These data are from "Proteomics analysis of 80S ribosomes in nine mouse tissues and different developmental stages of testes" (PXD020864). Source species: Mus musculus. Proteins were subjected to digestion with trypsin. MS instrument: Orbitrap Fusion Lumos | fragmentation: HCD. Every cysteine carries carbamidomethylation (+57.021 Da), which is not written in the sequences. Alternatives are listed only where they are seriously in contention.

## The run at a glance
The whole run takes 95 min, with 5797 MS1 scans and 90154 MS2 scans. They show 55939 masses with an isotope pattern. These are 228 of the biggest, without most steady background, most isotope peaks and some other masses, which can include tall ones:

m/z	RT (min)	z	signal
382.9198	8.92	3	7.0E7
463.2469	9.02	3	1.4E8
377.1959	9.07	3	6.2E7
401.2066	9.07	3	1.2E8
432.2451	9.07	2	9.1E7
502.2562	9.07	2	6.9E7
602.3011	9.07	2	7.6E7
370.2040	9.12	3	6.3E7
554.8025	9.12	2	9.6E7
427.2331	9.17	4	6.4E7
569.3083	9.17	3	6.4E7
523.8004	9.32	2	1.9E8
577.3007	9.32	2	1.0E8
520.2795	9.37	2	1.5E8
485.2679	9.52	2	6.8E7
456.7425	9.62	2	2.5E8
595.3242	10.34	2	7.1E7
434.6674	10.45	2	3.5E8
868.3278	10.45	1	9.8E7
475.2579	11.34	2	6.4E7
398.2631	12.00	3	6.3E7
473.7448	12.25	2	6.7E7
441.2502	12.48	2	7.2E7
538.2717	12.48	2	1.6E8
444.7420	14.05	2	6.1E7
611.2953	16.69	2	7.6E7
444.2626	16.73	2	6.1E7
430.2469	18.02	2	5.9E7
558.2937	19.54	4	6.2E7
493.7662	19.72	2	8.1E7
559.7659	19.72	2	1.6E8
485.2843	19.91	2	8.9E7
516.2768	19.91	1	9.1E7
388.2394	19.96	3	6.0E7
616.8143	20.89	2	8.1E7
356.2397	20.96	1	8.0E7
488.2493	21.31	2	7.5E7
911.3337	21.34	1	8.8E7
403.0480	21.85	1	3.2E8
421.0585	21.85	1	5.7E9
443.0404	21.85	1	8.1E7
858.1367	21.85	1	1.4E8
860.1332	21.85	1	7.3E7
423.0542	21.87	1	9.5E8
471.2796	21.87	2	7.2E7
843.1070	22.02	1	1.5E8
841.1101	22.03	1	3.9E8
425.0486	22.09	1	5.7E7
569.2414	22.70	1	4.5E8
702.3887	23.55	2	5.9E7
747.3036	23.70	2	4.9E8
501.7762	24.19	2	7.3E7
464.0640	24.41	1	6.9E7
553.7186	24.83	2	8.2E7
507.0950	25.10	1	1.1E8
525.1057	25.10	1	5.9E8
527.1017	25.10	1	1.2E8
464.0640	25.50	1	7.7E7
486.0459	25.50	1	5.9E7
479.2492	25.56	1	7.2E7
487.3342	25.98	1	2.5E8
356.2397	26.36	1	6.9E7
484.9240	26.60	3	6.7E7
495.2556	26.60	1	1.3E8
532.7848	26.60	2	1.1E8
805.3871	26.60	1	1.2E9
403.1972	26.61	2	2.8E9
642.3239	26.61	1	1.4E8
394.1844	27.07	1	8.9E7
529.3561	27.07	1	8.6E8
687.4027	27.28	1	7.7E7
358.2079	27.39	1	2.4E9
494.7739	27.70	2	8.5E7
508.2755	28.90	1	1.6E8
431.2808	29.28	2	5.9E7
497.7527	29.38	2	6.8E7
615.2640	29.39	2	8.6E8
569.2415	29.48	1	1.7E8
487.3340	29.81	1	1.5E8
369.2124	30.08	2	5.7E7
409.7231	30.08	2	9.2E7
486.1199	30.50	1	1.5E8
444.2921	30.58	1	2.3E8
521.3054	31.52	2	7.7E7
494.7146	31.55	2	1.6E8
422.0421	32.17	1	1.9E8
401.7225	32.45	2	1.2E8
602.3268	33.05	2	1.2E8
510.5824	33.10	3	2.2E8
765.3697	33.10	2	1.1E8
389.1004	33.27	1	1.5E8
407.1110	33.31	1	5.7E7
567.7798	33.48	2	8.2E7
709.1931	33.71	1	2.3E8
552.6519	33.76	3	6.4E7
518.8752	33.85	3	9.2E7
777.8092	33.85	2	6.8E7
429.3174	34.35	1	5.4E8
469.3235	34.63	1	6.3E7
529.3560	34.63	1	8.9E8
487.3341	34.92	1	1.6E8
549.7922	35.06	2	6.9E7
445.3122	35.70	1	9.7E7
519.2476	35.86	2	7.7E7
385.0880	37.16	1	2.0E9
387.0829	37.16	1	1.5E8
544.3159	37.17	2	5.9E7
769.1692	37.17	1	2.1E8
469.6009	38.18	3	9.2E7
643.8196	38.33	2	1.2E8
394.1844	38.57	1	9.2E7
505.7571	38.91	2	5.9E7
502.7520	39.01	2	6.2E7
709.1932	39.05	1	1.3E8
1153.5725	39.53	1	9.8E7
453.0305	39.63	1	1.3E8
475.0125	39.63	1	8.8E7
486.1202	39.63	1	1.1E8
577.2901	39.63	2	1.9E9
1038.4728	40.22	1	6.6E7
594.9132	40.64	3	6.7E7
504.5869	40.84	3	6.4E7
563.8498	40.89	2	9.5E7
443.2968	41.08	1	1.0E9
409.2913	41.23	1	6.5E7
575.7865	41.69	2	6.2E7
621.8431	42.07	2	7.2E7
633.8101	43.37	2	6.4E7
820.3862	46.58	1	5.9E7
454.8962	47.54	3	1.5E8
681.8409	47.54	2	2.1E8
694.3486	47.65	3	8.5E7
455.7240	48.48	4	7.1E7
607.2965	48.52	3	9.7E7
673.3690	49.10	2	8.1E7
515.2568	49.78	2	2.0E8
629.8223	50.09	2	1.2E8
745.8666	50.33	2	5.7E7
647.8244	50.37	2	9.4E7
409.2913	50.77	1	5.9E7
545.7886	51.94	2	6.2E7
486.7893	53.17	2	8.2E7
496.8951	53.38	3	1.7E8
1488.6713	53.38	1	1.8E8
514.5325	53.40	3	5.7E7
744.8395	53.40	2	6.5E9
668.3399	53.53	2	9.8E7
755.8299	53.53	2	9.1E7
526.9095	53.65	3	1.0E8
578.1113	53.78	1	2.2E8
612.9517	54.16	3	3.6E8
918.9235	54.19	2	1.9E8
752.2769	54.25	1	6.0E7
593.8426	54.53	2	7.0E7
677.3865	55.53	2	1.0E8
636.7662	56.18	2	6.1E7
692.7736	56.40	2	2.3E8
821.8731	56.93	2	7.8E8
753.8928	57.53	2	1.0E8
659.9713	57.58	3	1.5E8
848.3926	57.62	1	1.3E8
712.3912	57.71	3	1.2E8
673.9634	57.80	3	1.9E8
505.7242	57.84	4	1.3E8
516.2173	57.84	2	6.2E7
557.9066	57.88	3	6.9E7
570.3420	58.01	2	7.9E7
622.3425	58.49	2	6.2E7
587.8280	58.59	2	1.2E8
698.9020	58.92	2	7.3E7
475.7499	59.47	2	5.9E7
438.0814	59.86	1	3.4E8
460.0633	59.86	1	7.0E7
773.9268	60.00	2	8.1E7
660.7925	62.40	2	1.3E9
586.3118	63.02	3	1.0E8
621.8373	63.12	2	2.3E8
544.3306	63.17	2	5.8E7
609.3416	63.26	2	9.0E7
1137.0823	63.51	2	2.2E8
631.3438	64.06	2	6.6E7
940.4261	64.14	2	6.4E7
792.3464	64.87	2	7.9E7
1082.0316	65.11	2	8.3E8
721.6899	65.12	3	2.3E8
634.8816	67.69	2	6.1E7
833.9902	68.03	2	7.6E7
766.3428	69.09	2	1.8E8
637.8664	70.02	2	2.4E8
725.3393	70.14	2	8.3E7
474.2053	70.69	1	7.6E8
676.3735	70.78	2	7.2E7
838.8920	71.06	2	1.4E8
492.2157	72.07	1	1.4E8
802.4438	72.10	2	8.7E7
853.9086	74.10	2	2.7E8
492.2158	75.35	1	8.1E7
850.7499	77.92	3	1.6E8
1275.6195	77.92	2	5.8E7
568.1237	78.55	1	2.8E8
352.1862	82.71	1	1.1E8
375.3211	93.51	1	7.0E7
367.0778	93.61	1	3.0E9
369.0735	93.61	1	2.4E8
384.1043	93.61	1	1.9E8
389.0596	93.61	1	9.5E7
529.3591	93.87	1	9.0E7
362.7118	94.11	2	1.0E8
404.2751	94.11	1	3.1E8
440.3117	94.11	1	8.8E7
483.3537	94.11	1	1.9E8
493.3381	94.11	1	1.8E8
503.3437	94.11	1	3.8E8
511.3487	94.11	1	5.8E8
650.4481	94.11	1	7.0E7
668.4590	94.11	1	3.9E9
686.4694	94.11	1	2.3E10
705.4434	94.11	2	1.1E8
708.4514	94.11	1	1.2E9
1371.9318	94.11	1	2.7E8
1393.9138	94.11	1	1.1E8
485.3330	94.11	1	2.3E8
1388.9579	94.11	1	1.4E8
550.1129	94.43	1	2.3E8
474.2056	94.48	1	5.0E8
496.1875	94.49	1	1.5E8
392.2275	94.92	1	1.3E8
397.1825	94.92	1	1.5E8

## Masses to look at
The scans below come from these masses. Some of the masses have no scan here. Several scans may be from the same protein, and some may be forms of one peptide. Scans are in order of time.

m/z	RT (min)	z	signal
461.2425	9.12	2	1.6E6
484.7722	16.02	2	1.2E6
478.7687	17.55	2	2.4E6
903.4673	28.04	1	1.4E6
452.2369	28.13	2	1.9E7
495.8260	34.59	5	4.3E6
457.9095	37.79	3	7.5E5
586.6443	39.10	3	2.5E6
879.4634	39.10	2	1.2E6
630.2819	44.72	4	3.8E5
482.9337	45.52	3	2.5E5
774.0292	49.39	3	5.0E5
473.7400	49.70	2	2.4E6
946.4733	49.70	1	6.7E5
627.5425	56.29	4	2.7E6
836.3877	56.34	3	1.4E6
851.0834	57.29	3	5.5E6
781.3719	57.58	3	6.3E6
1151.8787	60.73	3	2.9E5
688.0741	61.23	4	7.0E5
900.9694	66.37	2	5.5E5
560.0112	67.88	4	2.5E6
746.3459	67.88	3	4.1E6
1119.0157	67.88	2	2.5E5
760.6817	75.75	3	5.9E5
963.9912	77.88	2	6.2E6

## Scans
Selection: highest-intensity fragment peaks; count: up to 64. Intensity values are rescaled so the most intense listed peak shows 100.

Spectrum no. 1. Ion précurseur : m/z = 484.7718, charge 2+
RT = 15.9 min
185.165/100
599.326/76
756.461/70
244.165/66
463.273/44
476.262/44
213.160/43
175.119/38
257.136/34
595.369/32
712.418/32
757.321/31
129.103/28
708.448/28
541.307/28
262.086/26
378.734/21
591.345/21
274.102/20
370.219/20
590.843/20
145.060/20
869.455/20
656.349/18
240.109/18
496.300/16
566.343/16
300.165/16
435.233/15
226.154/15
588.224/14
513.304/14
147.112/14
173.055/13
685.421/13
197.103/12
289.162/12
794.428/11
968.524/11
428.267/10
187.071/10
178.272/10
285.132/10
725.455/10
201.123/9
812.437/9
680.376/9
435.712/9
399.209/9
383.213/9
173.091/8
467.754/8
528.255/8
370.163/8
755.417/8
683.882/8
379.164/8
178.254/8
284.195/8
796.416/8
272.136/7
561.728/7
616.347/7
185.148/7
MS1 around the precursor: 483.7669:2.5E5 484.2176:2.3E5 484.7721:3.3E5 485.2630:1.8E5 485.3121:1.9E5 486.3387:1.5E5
Peak assignments:
y1	175.119
y2	289.162
y5	599.326
y5^2	300.165
y6	712.418
b2	257.136
b3	370.219
b5	566.343
b6	680.376
b7	794.428
y2-NH3	272.136
b2-NH3	240.109
p-NH3^2	476.262
Interpretation: [Carbamyl]-GRIPVNNR
Confidence: 80%
Other candidates: another sequence or form, 20%

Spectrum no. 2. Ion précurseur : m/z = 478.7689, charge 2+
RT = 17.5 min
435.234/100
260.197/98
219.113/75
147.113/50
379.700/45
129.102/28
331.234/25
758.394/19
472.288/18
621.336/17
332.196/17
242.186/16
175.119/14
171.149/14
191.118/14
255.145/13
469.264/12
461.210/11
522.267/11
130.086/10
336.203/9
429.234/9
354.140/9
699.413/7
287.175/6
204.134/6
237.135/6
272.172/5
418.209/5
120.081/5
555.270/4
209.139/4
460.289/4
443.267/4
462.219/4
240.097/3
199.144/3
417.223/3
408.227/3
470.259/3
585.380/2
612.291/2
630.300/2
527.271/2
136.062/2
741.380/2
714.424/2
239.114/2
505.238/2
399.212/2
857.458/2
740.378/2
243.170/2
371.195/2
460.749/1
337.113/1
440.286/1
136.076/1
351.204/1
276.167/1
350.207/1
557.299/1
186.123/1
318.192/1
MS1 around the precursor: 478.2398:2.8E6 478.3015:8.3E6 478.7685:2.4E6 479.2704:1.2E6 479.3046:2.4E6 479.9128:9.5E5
Peak assignments:
y1	147.113
y2	204.134
y3	351.204
y4	408.227
y5	522.267
y6	621.336
y7	758.394
y7^2	379.700
y8	857.458
y8^2	429.234
b2	199.144
b3	336.203
y1-H2O	129.102
y1-NH3	130.086
y2-H2O	186.123
y5-NH3	505.238
b3-H2O	318.192
a2	171.149
p-NH3^2	470.259
internal VNGF	418.209
immonium F	120.081
Interpretation: VVHVNGFGK
Confidence: 99%

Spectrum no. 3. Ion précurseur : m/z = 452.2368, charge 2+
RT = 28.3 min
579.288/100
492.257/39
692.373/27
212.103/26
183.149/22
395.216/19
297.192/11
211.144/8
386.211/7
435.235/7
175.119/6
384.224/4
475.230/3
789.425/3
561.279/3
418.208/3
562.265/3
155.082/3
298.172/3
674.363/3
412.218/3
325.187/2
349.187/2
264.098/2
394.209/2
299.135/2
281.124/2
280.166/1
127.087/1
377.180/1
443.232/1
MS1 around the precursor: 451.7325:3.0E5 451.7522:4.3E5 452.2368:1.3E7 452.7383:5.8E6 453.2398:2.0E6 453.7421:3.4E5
Peak assignments:
y1	175.119
y3	435.235
y4	492.257
y5	579.288
y6	692.373
y7	789.425
y7^2	395.216
b3	212.103
b4	325.187
b5	412.218
y3-NH3	418.208
y4-NH3	475.230
y5-H2O	561.279
y5-NH3	562.265
y6-H2O	674.363
y7-H2O^2	386.211
b5-H2O	394.209
a4	297.192
a5	384.224
p-H2O^2	443.232
internal GP-CO	127.087
internal GP	155.082
internal PL-CO	183.149
internal PL	211.144
Interpretation: GGPLSGPYR
Confidence: 99%

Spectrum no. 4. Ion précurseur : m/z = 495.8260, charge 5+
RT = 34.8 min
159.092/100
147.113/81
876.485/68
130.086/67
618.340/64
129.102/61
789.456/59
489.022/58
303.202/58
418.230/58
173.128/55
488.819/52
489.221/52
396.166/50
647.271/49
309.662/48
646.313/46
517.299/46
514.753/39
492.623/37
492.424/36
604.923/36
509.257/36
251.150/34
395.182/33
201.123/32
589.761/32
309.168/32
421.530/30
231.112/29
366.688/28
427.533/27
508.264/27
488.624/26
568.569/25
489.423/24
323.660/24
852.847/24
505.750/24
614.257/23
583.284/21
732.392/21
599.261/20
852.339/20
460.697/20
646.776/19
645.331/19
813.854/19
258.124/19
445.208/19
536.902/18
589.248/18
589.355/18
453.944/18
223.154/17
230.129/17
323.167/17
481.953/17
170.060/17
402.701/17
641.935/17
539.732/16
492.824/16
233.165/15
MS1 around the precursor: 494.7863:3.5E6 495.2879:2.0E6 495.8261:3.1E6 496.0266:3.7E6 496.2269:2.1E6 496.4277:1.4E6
Peak assignments:
y1	147.113
y3	303.202
y4	418.230
y5	517.299
y6	618.340
y10^2	514.753
y11^2	583.284
y12^3	427.533
y16^2	813.854
y17^3	604.923
y1-H2O	129.102
y1-NH3	130.086
y10-H2O^2	505.750
b2-H2O	258.124
b3-H2O	395.182
b3-NH3	396.166
b4-H2O	508.264
b4-NH3	509.257
b5-H2O	645.331
b5-NH3	646.313
b5-H2O^2	323.167
b5-NH3^2	323.660
b7-NH3^2	445.208
b10-NH3^2	589.761
b11-H2O^2	646.776
b11-NH3^2	647.271
b15-NH3^2	852.339
p-NH3^5	492.424
internal TV-CO	173.128
internal TV	201.123
internal HL-CO	223.154
internal HL	251.150
immonium W	159.092
p-NH3^5 iso1	492.623
p-NH3^5 iso2	492.824
b15-NH3^2 iso1	852.847
Interpretation: QFHLHWGSSDDHGSEHTVDGVK
Confidence: 90%

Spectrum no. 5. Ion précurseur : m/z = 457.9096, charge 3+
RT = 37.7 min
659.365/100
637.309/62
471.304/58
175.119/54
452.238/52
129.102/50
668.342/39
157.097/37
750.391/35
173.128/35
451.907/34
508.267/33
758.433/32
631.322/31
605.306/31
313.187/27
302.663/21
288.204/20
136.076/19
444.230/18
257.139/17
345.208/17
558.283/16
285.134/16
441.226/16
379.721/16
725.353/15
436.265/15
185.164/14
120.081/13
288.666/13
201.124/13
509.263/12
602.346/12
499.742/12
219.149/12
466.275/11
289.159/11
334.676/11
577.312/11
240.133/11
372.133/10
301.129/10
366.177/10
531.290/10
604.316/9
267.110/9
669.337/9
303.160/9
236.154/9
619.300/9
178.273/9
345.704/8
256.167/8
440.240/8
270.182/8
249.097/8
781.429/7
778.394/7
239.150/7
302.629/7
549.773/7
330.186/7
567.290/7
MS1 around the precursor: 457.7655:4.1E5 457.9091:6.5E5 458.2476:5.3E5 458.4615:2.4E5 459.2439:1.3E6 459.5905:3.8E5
Peak assignments:
y1	175.119
y3	508.267
y4	637.309
y5	750.391
y6^2	444.230
y8^2	558.283
y4-H2O	619.300
y7-H2O^2	499.742
y8-NH3^2	549.773
b2-H2O	239.150
b2-NH3	240.133
b2-H2O^2	120.081
b5-H2O	604.316
b5-NH3	605.306
b5-H2O^2	302.663
p-H2O^3	451.907
p-NH3^3	452.238
internal VEH	366.177
Interpretation: QKVEHIEWFR
Confidence: 99%

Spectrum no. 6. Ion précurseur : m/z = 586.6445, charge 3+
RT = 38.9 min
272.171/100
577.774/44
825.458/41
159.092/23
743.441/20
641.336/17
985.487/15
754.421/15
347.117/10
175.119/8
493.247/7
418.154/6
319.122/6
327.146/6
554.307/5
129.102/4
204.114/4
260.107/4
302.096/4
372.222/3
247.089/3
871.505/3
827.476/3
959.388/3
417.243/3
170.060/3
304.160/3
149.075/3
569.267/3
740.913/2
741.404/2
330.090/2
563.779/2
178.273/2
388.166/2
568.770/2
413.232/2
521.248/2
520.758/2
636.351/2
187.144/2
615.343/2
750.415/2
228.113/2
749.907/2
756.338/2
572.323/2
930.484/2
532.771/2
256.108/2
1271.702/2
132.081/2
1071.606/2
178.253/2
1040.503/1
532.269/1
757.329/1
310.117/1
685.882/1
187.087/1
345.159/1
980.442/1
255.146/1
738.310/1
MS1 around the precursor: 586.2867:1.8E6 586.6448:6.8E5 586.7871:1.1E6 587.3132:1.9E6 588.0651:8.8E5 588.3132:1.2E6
Peak assignments:
y6	743.441
y6^2	372.222
y7	871.505
y9	1071.606
y11	1271.702
y11^2	636.351
y12^2	685.882
y13^2	749.907
b2	260.107
b3	388.166
y1-H2O	129.102
y13-H2O^2	740.913
y13-NH3^2	741.404
b7-H2O	756.338
b7-NH3	757.329
y13^2 iso1	750.415
Interpretation: MQQVEASLQPETLRK
Confidence: 90%

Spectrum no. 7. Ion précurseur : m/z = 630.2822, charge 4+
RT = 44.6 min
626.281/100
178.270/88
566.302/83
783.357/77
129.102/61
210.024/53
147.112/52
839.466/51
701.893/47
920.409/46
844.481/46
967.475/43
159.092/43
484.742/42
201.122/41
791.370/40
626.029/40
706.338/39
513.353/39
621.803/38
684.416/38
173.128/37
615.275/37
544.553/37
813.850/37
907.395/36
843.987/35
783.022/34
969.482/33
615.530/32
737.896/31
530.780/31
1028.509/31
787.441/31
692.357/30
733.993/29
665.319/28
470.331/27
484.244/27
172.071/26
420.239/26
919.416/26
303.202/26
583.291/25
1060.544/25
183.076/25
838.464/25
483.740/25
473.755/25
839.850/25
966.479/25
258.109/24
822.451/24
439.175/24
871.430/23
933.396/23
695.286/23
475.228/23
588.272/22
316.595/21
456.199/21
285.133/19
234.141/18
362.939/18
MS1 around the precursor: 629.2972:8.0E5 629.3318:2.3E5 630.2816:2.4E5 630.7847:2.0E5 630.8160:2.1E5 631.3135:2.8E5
Peak assignments:
y1	147.112
y3	303.202
y10	1028.509
y11^2	583.291
y16^2	813.850
y20^3	733.993
y21^3	783.022
b1	172.071
b3	456.199
b5	706.338
b7^2	475.228
y1-H2O	129.102
b3-NH3	439.175
p-NH3^4	626.029
immonium W	159.092
p-NH3^4 iso1	626.281
y21^3 iso1	783.357
Interpretation: [Carbamyl]-QFHLHWGSSDDHGSEHTVDGVK
Confidence: 35%
Other candidates: another sequence or form, 65%

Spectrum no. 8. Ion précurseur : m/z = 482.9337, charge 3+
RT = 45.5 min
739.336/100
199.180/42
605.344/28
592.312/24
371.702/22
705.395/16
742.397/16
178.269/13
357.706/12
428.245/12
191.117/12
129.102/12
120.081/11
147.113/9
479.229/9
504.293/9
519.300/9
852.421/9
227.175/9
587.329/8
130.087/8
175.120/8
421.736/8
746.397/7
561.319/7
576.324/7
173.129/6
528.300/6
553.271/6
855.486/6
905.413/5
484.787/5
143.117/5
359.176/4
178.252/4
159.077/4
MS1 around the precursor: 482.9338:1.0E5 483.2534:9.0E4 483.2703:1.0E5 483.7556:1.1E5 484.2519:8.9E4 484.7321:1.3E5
Peak assignments:
y1	147.113
y4	479.229
y5	592.312
y6	705.395
y7^2	421.736
b4	504.293
b5	605.344
b6	742.397
b6^2	371.702
b7	855.486
b7^2	428.245
b8^2	484.787
b9^2	528.300
y1-H2O	129.102
y1-NH3	130.087
b5-H2O	587.329
b9-H2O^2	519.300
b10-H2O^2	576.324
internal II-CO	199.180
internal II	227.175
immonium F	120.081
Interpretation: RISFTHIISNMK
Confidence: 99%

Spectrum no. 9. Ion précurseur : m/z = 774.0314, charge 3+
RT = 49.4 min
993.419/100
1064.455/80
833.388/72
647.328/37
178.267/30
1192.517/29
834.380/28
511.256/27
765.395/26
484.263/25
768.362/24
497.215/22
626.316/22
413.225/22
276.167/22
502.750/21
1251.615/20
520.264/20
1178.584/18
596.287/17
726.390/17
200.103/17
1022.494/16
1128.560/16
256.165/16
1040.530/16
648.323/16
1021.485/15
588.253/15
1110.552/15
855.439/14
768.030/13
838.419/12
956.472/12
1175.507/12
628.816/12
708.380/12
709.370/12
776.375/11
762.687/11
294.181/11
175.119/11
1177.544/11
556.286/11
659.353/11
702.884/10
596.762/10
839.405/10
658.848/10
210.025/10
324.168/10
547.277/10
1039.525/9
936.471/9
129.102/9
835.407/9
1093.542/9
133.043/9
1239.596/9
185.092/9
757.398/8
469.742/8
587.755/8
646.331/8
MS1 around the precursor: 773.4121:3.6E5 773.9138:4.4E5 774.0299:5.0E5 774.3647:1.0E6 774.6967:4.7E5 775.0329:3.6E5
Peak assignments:
y1	175.119
y2	276.167
y3	413.225
y4	484.263
y5	647.328
y5^2	324.168
y6	776.375
y7	833.388
y8	993.419
y8^2	497.215
y9	1064.455
y10	1192.517
y10^2	596.762
b6	726.390
b7	855.439
b8	956.472
b10	1128.560
b11^2	628.816
y10-NH3	1175.507
y10-H2O^2	587.755
y10-NH3^2	588.253
b5-NH3	596.287
b6-H2O	708.380
b6-NH3	709.370
b7-NH3	838.419
b8-H2O^2	469.742
b9-H2O	1039.525
b9-H2O^2	520.264
b10-H2O	1110.552
b11-NH3	1239.596
p-H2O^3	768.030
p-NH3^3	768.362
internal AQ	200.103
immonium C(cam)	133.043
Interpretation: QFSHLIETTAQACGEYAHTR
Confidence: 99%

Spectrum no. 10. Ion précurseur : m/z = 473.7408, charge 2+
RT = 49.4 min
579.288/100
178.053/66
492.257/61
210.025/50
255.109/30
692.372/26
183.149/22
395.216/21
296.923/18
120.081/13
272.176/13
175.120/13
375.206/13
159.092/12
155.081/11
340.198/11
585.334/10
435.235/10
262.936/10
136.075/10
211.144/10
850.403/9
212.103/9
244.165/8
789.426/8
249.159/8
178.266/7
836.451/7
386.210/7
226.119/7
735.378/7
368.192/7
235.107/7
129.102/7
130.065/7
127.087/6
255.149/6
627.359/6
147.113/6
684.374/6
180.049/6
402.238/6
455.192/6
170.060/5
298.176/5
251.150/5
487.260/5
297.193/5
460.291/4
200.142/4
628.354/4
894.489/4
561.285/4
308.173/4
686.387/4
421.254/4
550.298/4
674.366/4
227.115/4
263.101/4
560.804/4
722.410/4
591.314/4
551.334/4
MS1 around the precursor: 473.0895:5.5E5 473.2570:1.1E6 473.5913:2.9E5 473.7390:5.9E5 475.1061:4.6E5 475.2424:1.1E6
Against scan 3, this peptide measures about 43.01 Da heavier. Shared peaks include scan 3's y1, y3, y4, y5, y6, y7 and y7^2. Shifted by that mass: scan 3's b3 to 255.109, b4 to 368.192.
Peak assignments:
y1	175.120
y3	435.235
y4	492.257
y5	579.288
y6	692.372
y7	789.426
y7^2	395.216
b3	255.109
b4	368.192
y6-H2O	674.366
y7-H2O^2	386.210
a3	227.115
a4	340.198
internal PLS	298.176
immonium Y	136.075
Interpretation: [Carbamyl]-GGPLSGPYR
Confidence: 85%
Other candidates: another sequence or form, 15%

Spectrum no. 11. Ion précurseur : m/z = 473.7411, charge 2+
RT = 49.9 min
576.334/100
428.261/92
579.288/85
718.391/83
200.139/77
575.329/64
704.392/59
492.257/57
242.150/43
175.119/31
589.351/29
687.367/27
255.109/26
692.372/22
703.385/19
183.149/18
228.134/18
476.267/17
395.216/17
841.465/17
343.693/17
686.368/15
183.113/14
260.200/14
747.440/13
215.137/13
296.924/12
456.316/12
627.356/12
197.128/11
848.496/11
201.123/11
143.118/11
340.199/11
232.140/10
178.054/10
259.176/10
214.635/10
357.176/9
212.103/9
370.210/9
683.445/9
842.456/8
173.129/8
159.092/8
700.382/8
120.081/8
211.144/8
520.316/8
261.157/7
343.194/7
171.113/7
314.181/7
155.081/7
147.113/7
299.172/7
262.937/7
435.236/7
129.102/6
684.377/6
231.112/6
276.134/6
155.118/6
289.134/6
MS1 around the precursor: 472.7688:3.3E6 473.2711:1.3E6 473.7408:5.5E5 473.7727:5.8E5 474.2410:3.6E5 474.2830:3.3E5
Same precursor as scan 10. The peaks in common include scan 10's b3, y1, y3, y4, y5, y6 and y7^2.
Peak assignments:
y1	175.119
y3	435.236
y4	492.257
y5	579.288
y6	692.372
y7^2	395.216
b3	255.109
Interpretation: [Carbamyl]-GGPLSGPYR
Confidence: 80%
Other candidates: another sequence or form, 20%

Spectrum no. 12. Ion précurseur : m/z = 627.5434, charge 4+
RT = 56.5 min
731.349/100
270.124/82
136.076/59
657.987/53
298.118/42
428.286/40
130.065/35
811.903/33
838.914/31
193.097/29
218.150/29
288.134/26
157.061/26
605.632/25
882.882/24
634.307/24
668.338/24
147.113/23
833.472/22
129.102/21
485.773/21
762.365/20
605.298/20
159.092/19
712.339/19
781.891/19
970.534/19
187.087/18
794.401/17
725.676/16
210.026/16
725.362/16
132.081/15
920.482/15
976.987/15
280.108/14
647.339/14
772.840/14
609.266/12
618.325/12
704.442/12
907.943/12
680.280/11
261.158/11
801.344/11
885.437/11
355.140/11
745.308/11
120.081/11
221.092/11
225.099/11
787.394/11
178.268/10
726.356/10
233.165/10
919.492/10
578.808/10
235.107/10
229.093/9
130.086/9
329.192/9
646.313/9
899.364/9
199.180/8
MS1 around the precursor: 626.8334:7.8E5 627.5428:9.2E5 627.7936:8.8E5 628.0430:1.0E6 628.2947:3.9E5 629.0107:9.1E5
Peak assignments:
y1	147.113
y2	218.150
y4	428.286
y7	833.472
y8	970.534
y8^2	485.773
y9^2	578.808
y10^2	647.339
y13^2	781.891
y14^2	838.914
y15^3	605.298
y16^3	634.307
y17^3	657.987
y18^3	712.339
y19^3	731.349
y1-H2O	129.102
y1-NH3	130.086
b2-H2O	298.118
b3-H2O	355.140
a2	288.134
internal GY-CO	193.097
internal GY	221.092
internal SH	225.099
internal YA	235.107
immonium Y	136.076
immonium W	159.092
y15^3 iso1	605.632
Interpretation: EWGYASHNGPDHWHELYPIAK
Confidence: 99%

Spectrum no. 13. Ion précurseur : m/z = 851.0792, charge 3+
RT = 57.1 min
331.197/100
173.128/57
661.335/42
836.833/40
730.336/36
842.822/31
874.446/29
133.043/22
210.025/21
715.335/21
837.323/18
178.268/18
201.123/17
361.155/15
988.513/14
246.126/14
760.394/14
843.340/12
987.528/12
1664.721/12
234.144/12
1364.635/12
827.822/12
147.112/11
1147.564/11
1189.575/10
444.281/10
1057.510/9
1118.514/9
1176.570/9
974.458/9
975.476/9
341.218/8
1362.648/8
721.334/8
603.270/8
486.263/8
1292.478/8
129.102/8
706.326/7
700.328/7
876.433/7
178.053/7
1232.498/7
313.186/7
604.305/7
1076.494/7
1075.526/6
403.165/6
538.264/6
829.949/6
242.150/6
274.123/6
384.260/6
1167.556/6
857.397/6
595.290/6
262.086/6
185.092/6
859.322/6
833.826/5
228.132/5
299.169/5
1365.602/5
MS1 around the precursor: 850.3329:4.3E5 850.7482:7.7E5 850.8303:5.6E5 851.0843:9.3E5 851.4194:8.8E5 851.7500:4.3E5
Peak assignments:
y1	147.112
y2	234.144
y3	331.197
y4	444.281
y5	604.305
y6	661.335
y7	760.394
y8	874.446
y9	987.528
y10	1147.564
y13	1362.648
b2	201.123
b3	361.155
b9	1076.494
b10	1189.575
b10^2	595.290
b18^2	974.458
y1-H2O	129.102
y3-H2O	313.186
a2	173.128
internal PS	185.092
internal LN	228.132
internal CI-CO	246.126
internal TC	262.086
internal CI	274.123
internal CIE	403.165
immonium C(cam)	133.043
Interpretation: TVCIEKN[Deamidated]ETLGGTCLNVGCIPSK
Confidence: 65%
Other candidates: another sequence or form, 35%

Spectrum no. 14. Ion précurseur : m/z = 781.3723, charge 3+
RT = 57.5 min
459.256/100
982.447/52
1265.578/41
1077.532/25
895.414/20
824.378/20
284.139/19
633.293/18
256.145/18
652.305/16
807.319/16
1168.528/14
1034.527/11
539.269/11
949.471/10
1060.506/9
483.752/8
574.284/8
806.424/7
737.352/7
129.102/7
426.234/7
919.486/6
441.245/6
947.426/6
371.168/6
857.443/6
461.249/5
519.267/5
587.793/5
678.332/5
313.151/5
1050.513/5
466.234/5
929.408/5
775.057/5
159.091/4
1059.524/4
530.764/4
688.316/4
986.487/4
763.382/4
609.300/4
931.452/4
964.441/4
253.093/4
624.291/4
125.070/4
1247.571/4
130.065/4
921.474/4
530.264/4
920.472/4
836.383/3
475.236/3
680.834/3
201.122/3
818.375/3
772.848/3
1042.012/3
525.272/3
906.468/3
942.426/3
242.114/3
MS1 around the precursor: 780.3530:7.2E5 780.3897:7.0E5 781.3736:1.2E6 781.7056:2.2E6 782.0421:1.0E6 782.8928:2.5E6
Peak assignments:
y5	459.256
y6	574.284
y7	737.352
y8	824.378
y9	895.414
y10	982.447
y11	1168.528
y12	1265.578
y12^2	633.293
b5	652.305
b7	836.383
b8	949.471
b8^2	475.236
b9	1077.532
b9^2	539.269
b10^2	587.793
b11^2	680.834
b16^2	942.426
y1-H2O	129.102
y5-H2O	441.245
y10-H2O	964.441
y12-H2O	1247.571
y12-H2O^2	624.291
y13-H2O^2	688.316
b4-H2O	519.267
b7-H2O	818.375
b8-H2O^2	466.234
b9-H2O	1059.524
b9-NH3	1060.506
b9-H2O^2	530.264
a2	201.122
a8	921.474
internal PGS	242.114
internal HD	253.093
internal PW-CO	256.145
internal PW	284.139
internal PGSA	313.151
internal PWS	371.168
internal PSLQ	426.234
immonium W	159.091
b9-H2O^2 iso1	530.764
Interpretation: DIK[Carbamyl]HDPSLQPWSASYDPGSAK
Confidence: 35%
Other candidates: [Carbamyl]-DIKHDPSLQPWSASYDPGSAK, 35%; another sequence or form, 30%
The peaks do not settle the modification site.

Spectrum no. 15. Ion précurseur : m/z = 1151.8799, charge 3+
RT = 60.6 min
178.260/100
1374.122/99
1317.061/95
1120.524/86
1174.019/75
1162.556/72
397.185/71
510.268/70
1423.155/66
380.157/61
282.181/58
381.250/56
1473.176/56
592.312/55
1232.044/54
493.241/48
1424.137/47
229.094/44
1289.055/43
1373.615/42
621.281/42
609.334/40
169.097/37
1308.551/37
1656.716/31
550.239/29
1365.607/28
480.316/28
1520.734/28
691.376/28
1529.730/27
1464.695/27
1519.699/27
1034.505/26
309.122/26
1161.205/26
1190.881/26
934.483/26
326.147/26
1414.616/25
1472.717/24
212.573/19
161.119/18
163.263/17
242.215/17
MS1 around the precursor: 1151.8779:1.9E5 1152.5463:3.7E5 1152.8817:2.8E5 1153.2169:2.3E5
Peak assignments:
y4	550.239
y5	621.281
y9	1034.505
y11	1162.556
y14	1519.699
y21^2	1174.019
y24^2	1317.061
y25^2	1373.615
y26^2	1423.155
b2	229.094
b3	326.147
b4	397.185
b5	510.268
b6	609.334
y24-NH3^2	1308.551
y26-NH3^2	1414.616
y28-NH3^2	1520.734
b3-NH3	309.122
b4-NH3	380.157
b5-NH3	493.241
b6-NH3	592.312
b7-NH3	691.376
internal PA	169.097
internal PAI	282.181
internal PAIV	381.250
internal PAIVV	480.316
y25^2 iso1	1374.122
Interpretation: NNPAIVVIGNN[Deamidated]GQINYDHQNDGATQALASCQR
Confidence: 80%
Other candidates: NNPAIVVIGN[Deamidated]NGQINYDHQNDGATQALASCQR, 5%; another sequence or form, 15%
The peaks do not settle the modification site.

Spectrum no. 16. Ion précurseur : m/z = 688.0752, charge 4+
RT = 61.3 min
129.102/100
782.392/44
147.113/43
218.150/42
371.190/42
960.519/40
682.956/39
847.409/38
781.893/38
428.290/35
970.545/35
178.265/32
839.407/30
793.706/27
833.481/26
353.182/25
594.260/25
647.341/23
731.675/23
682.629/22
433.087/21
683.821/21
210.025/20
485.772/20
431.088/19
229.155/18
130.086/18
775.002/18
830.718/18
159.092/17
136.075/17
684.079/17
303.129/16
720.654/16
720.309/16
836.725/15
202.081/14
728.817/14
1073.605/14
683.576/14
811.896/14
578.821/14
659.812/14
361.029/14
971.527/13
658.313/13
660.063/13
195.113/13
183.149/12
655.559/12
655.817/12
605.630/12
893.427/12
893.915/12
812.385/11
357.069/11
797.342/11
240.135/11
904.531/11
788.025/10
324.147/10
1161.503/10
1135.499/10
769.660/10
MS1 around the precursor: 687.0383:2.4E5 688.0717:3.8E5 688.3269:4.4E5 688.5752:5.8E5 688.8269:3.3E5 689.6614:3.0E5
Peak assignments: none
Interpretation: no peptide assigned

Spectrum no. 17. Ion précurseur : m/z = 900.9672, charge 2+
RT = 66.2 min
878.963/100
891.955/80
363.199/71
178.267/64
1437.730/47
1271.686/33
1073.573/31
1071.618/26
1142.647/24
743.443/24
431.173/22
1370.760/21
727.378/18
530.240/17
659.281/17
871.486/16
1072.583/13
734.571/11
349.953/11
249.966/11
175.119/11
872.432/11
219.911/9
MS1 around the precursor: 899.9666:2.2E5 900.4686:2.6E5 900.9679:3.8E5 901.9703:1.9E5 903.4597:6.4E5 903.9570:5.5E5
Peak assignments:
y6	743.443
y7	871.486
y9	1071.618
y10	1142.647
y11	1271.686
y12	1370.760
b3	431.173
b4	530.240
b5	659.281
p-H2O^2	891.955
Interpretation: [Carbamyl]-MQQVEASLQPETLRK
Confidence: 40%
Other candidates: another sequence or form, 60%

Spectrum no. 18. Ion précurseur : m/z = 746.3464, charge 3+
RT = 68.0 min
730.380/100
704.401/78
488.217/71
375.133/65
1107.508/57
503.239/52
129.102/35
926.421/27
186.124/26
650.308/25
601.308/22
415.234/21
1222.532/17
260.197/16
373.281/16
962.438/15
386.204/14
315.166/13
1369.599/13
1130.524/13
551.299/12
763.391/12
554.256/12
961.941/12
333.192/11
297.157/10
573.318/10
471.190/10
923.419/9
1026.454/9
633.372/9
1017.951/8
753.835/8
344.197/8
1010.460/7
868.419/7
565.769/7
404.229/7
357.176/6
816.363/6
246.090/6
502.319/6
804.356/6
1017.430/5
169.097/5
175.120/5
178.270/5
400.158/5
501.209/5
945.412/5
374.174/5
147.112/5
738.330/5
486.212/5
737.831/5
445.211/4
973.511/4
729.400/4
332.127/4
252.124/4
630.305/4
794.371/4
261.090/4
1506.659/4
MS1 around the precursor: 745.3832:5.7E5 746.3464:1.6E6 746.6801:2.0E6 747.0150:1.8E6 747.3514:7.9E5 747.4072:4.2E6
Peak assignments:
y1	175.120
y4	503.239
y4^2	252.124
y5	650.308
y6	763.391
y7	923.419
y8	1010.460
y9	1107.508
y9^2	554.256
y10	1222.532
y11	1369.599
y12	1506.659
y12^2	753.835
y13^2	804.356
y15^2	926.421
y16^2	961.941
y17^2	1026.454
b2	186.124
b3	315.166
b4	386.204
b8	868.419
b10	1130.524
b10^2	565.769
b13^2	737.831
b14^2	794.371
y4-NH3	486.212
y17-NH3^2	1017.951
b2-NH3	169.097
b3-H2O	297.157
internal EAPF	445.211
internal THFD	501.209
internal PFTHF	630.305
b13^2 iso1	738.330
y16^2 iso1	962.438
Interpretation: GKEAPFTHFDPSCLFPACR
Confidence: 99%

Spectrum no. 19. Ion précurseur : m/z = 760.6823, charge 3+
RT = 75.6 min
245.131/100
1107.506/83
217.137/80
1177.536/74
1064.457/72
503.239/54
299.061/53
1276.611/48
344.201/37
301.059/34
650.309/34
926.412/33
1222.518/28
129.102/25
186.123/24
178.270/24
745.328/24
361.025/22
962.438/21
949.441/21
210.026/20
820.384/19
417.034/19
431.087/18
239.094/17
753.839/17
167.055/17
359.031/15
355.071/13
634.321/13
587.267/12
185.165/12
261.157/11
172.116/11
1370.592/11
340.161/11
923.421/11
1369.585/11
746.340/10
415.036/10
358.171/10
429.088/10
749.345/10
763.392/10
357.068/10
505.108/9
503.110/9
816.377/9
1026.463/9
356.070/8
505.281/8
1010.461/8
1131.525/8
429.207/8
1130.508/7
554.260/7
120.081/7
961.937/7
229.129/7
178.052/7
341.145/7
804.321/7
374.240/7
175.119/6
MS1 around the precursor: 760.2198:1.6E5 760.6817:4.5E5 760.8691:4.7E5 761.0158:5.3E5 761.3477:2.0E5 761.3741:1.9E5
Against scan 18, the neutral mass is about 43.01 Da heavier. Shared peaks include that scan's y9, y9^2, y10, y11, y12^2, y15^2, y16^2 and y17^2. Shifted by that mass, divided by the ion's charge: scan 18's b2 to 229.129, b3 to 358.171, b4 to 429.207, b10^2 to 587.267.
Peak assignments:
y1	175.119
y4	503.239
y5	650.309
y6	763.392
y7	923.421
y8	1010.461
y9	1107.506
y9^2	554.260
y10	1222.518
y11	1369.585
y12^2	753.839
y15^2	926.412
y16^2	961.937
y17^2	1026.463
b2	229.129
b3	358.171
b4	429.207
b10^2	587.267
y12-NH3^2	745.328
b3-H2O	340.161
b3-NH3	341.145
immonium F	120.081
y11 iso1	1370.592
Interpretation: [Carbamyl]-GKEAPFTHFDPSCLFPACR
Confidence: 55%
Other candidates: GK[Carbamyl]EAPFTHFDPSCLFPACR, 20%; another sequence or form, 25%
The peaks do not settle the modification site.

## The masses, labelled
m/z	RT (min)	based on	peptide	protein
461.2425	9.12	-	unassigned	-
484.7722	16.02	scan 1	[Carbamyl]-GRIPVNNR (uncertain)	Dld, if the peptide is right
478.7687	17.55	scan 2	VVHVNGFGK	Dld
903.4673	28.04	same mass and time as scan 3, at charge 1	GGPLSGPYR	Ca3
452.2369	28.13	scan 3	GGPLSGPYR	Ca3
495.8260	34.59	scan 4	QFHLHWGSSDDHGSEHTVDGVK	Ca3
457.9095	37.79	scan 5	QKVEHIEWFR	Mrps31
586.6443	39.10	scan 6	MQQVEASLQPETLRK	Serpina3k (or a close relative)
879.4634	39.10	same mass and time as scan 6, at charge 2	MQQVEASLQPETLRK	Serpina3k (or a close relative)
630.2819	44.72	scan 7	[Carbamyl]-QFHLHWGSSDDHGSEHTVDGVK (only a guess)	Ca3, if the peptide is right
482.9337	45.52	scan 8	RISFTHIISNMK	Mrps31
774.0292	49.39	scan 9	QFSHLIETTAQACGEYAHTR	Mrps2
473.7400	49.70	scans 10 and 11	[Carbamyl]-GGPLSGPYR	Ca3
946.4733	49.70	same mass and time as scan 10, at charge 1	[Carbamyl]-GGPLSGPYR	Ca3
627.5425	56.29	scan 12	EWGYASHNGPDHWHELYPIAK	Ca3
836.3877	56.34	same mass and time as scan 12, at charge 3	EWGYASHNGPDHWHELYPIAK	Ca3
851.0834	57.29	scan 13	TVCIEKN[Deamidated]ETLGGTCLNVGCIPSK (uncertain)	Dld, if the peptide is right
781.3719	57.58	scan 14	DIK[Carbamyl]HDPSLQPWSASYDPGSAK (only a guess)	Ca3, if the peptide is right
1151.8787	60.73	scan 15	NNPAIVVIGNN[Deamidated]GQINYDHQNDGATQALASCQR (site uncertain)	Lman1
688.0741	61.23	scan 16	unassigned	-
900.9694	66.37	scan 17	[Carbamyl]-MQQVEASLQPETLRK (only a guess)	Serpina3k (or a close relative), if the peptide is right
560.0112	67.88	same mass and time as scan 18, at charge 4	GKEAPFTHFDPSCLFPACR	Ca3
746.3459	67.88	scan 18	GKEAPFTHFDPSCLFPACR	Ca3
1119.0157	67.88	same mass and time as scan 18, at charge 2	GKEAPFTHFDPSCLFPACR	Ca3
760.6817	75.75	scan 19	[Carbamyl]-GKEAPFTHFDPSCLFPACR (uncertain)	Ca3, if the peptide is right
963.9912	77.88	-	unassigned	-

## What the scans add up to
- Scans 3, 4, 10, 12 and 18: 4 peptides of Carbonic anhydrase 3 (Ca3, P16015). These scans cover residues 4-24, 81-89, 92-113 and 170-188 of its 260 residues. Scans 7, 11, 14 and 19 may belong here too.
- Scans 5 and 8: 2 peptides of Small ribosomal subunit protein mS31 (Mrps31, Q61733). These scans cover residues 187-198 and 357-366 of its 384 residues.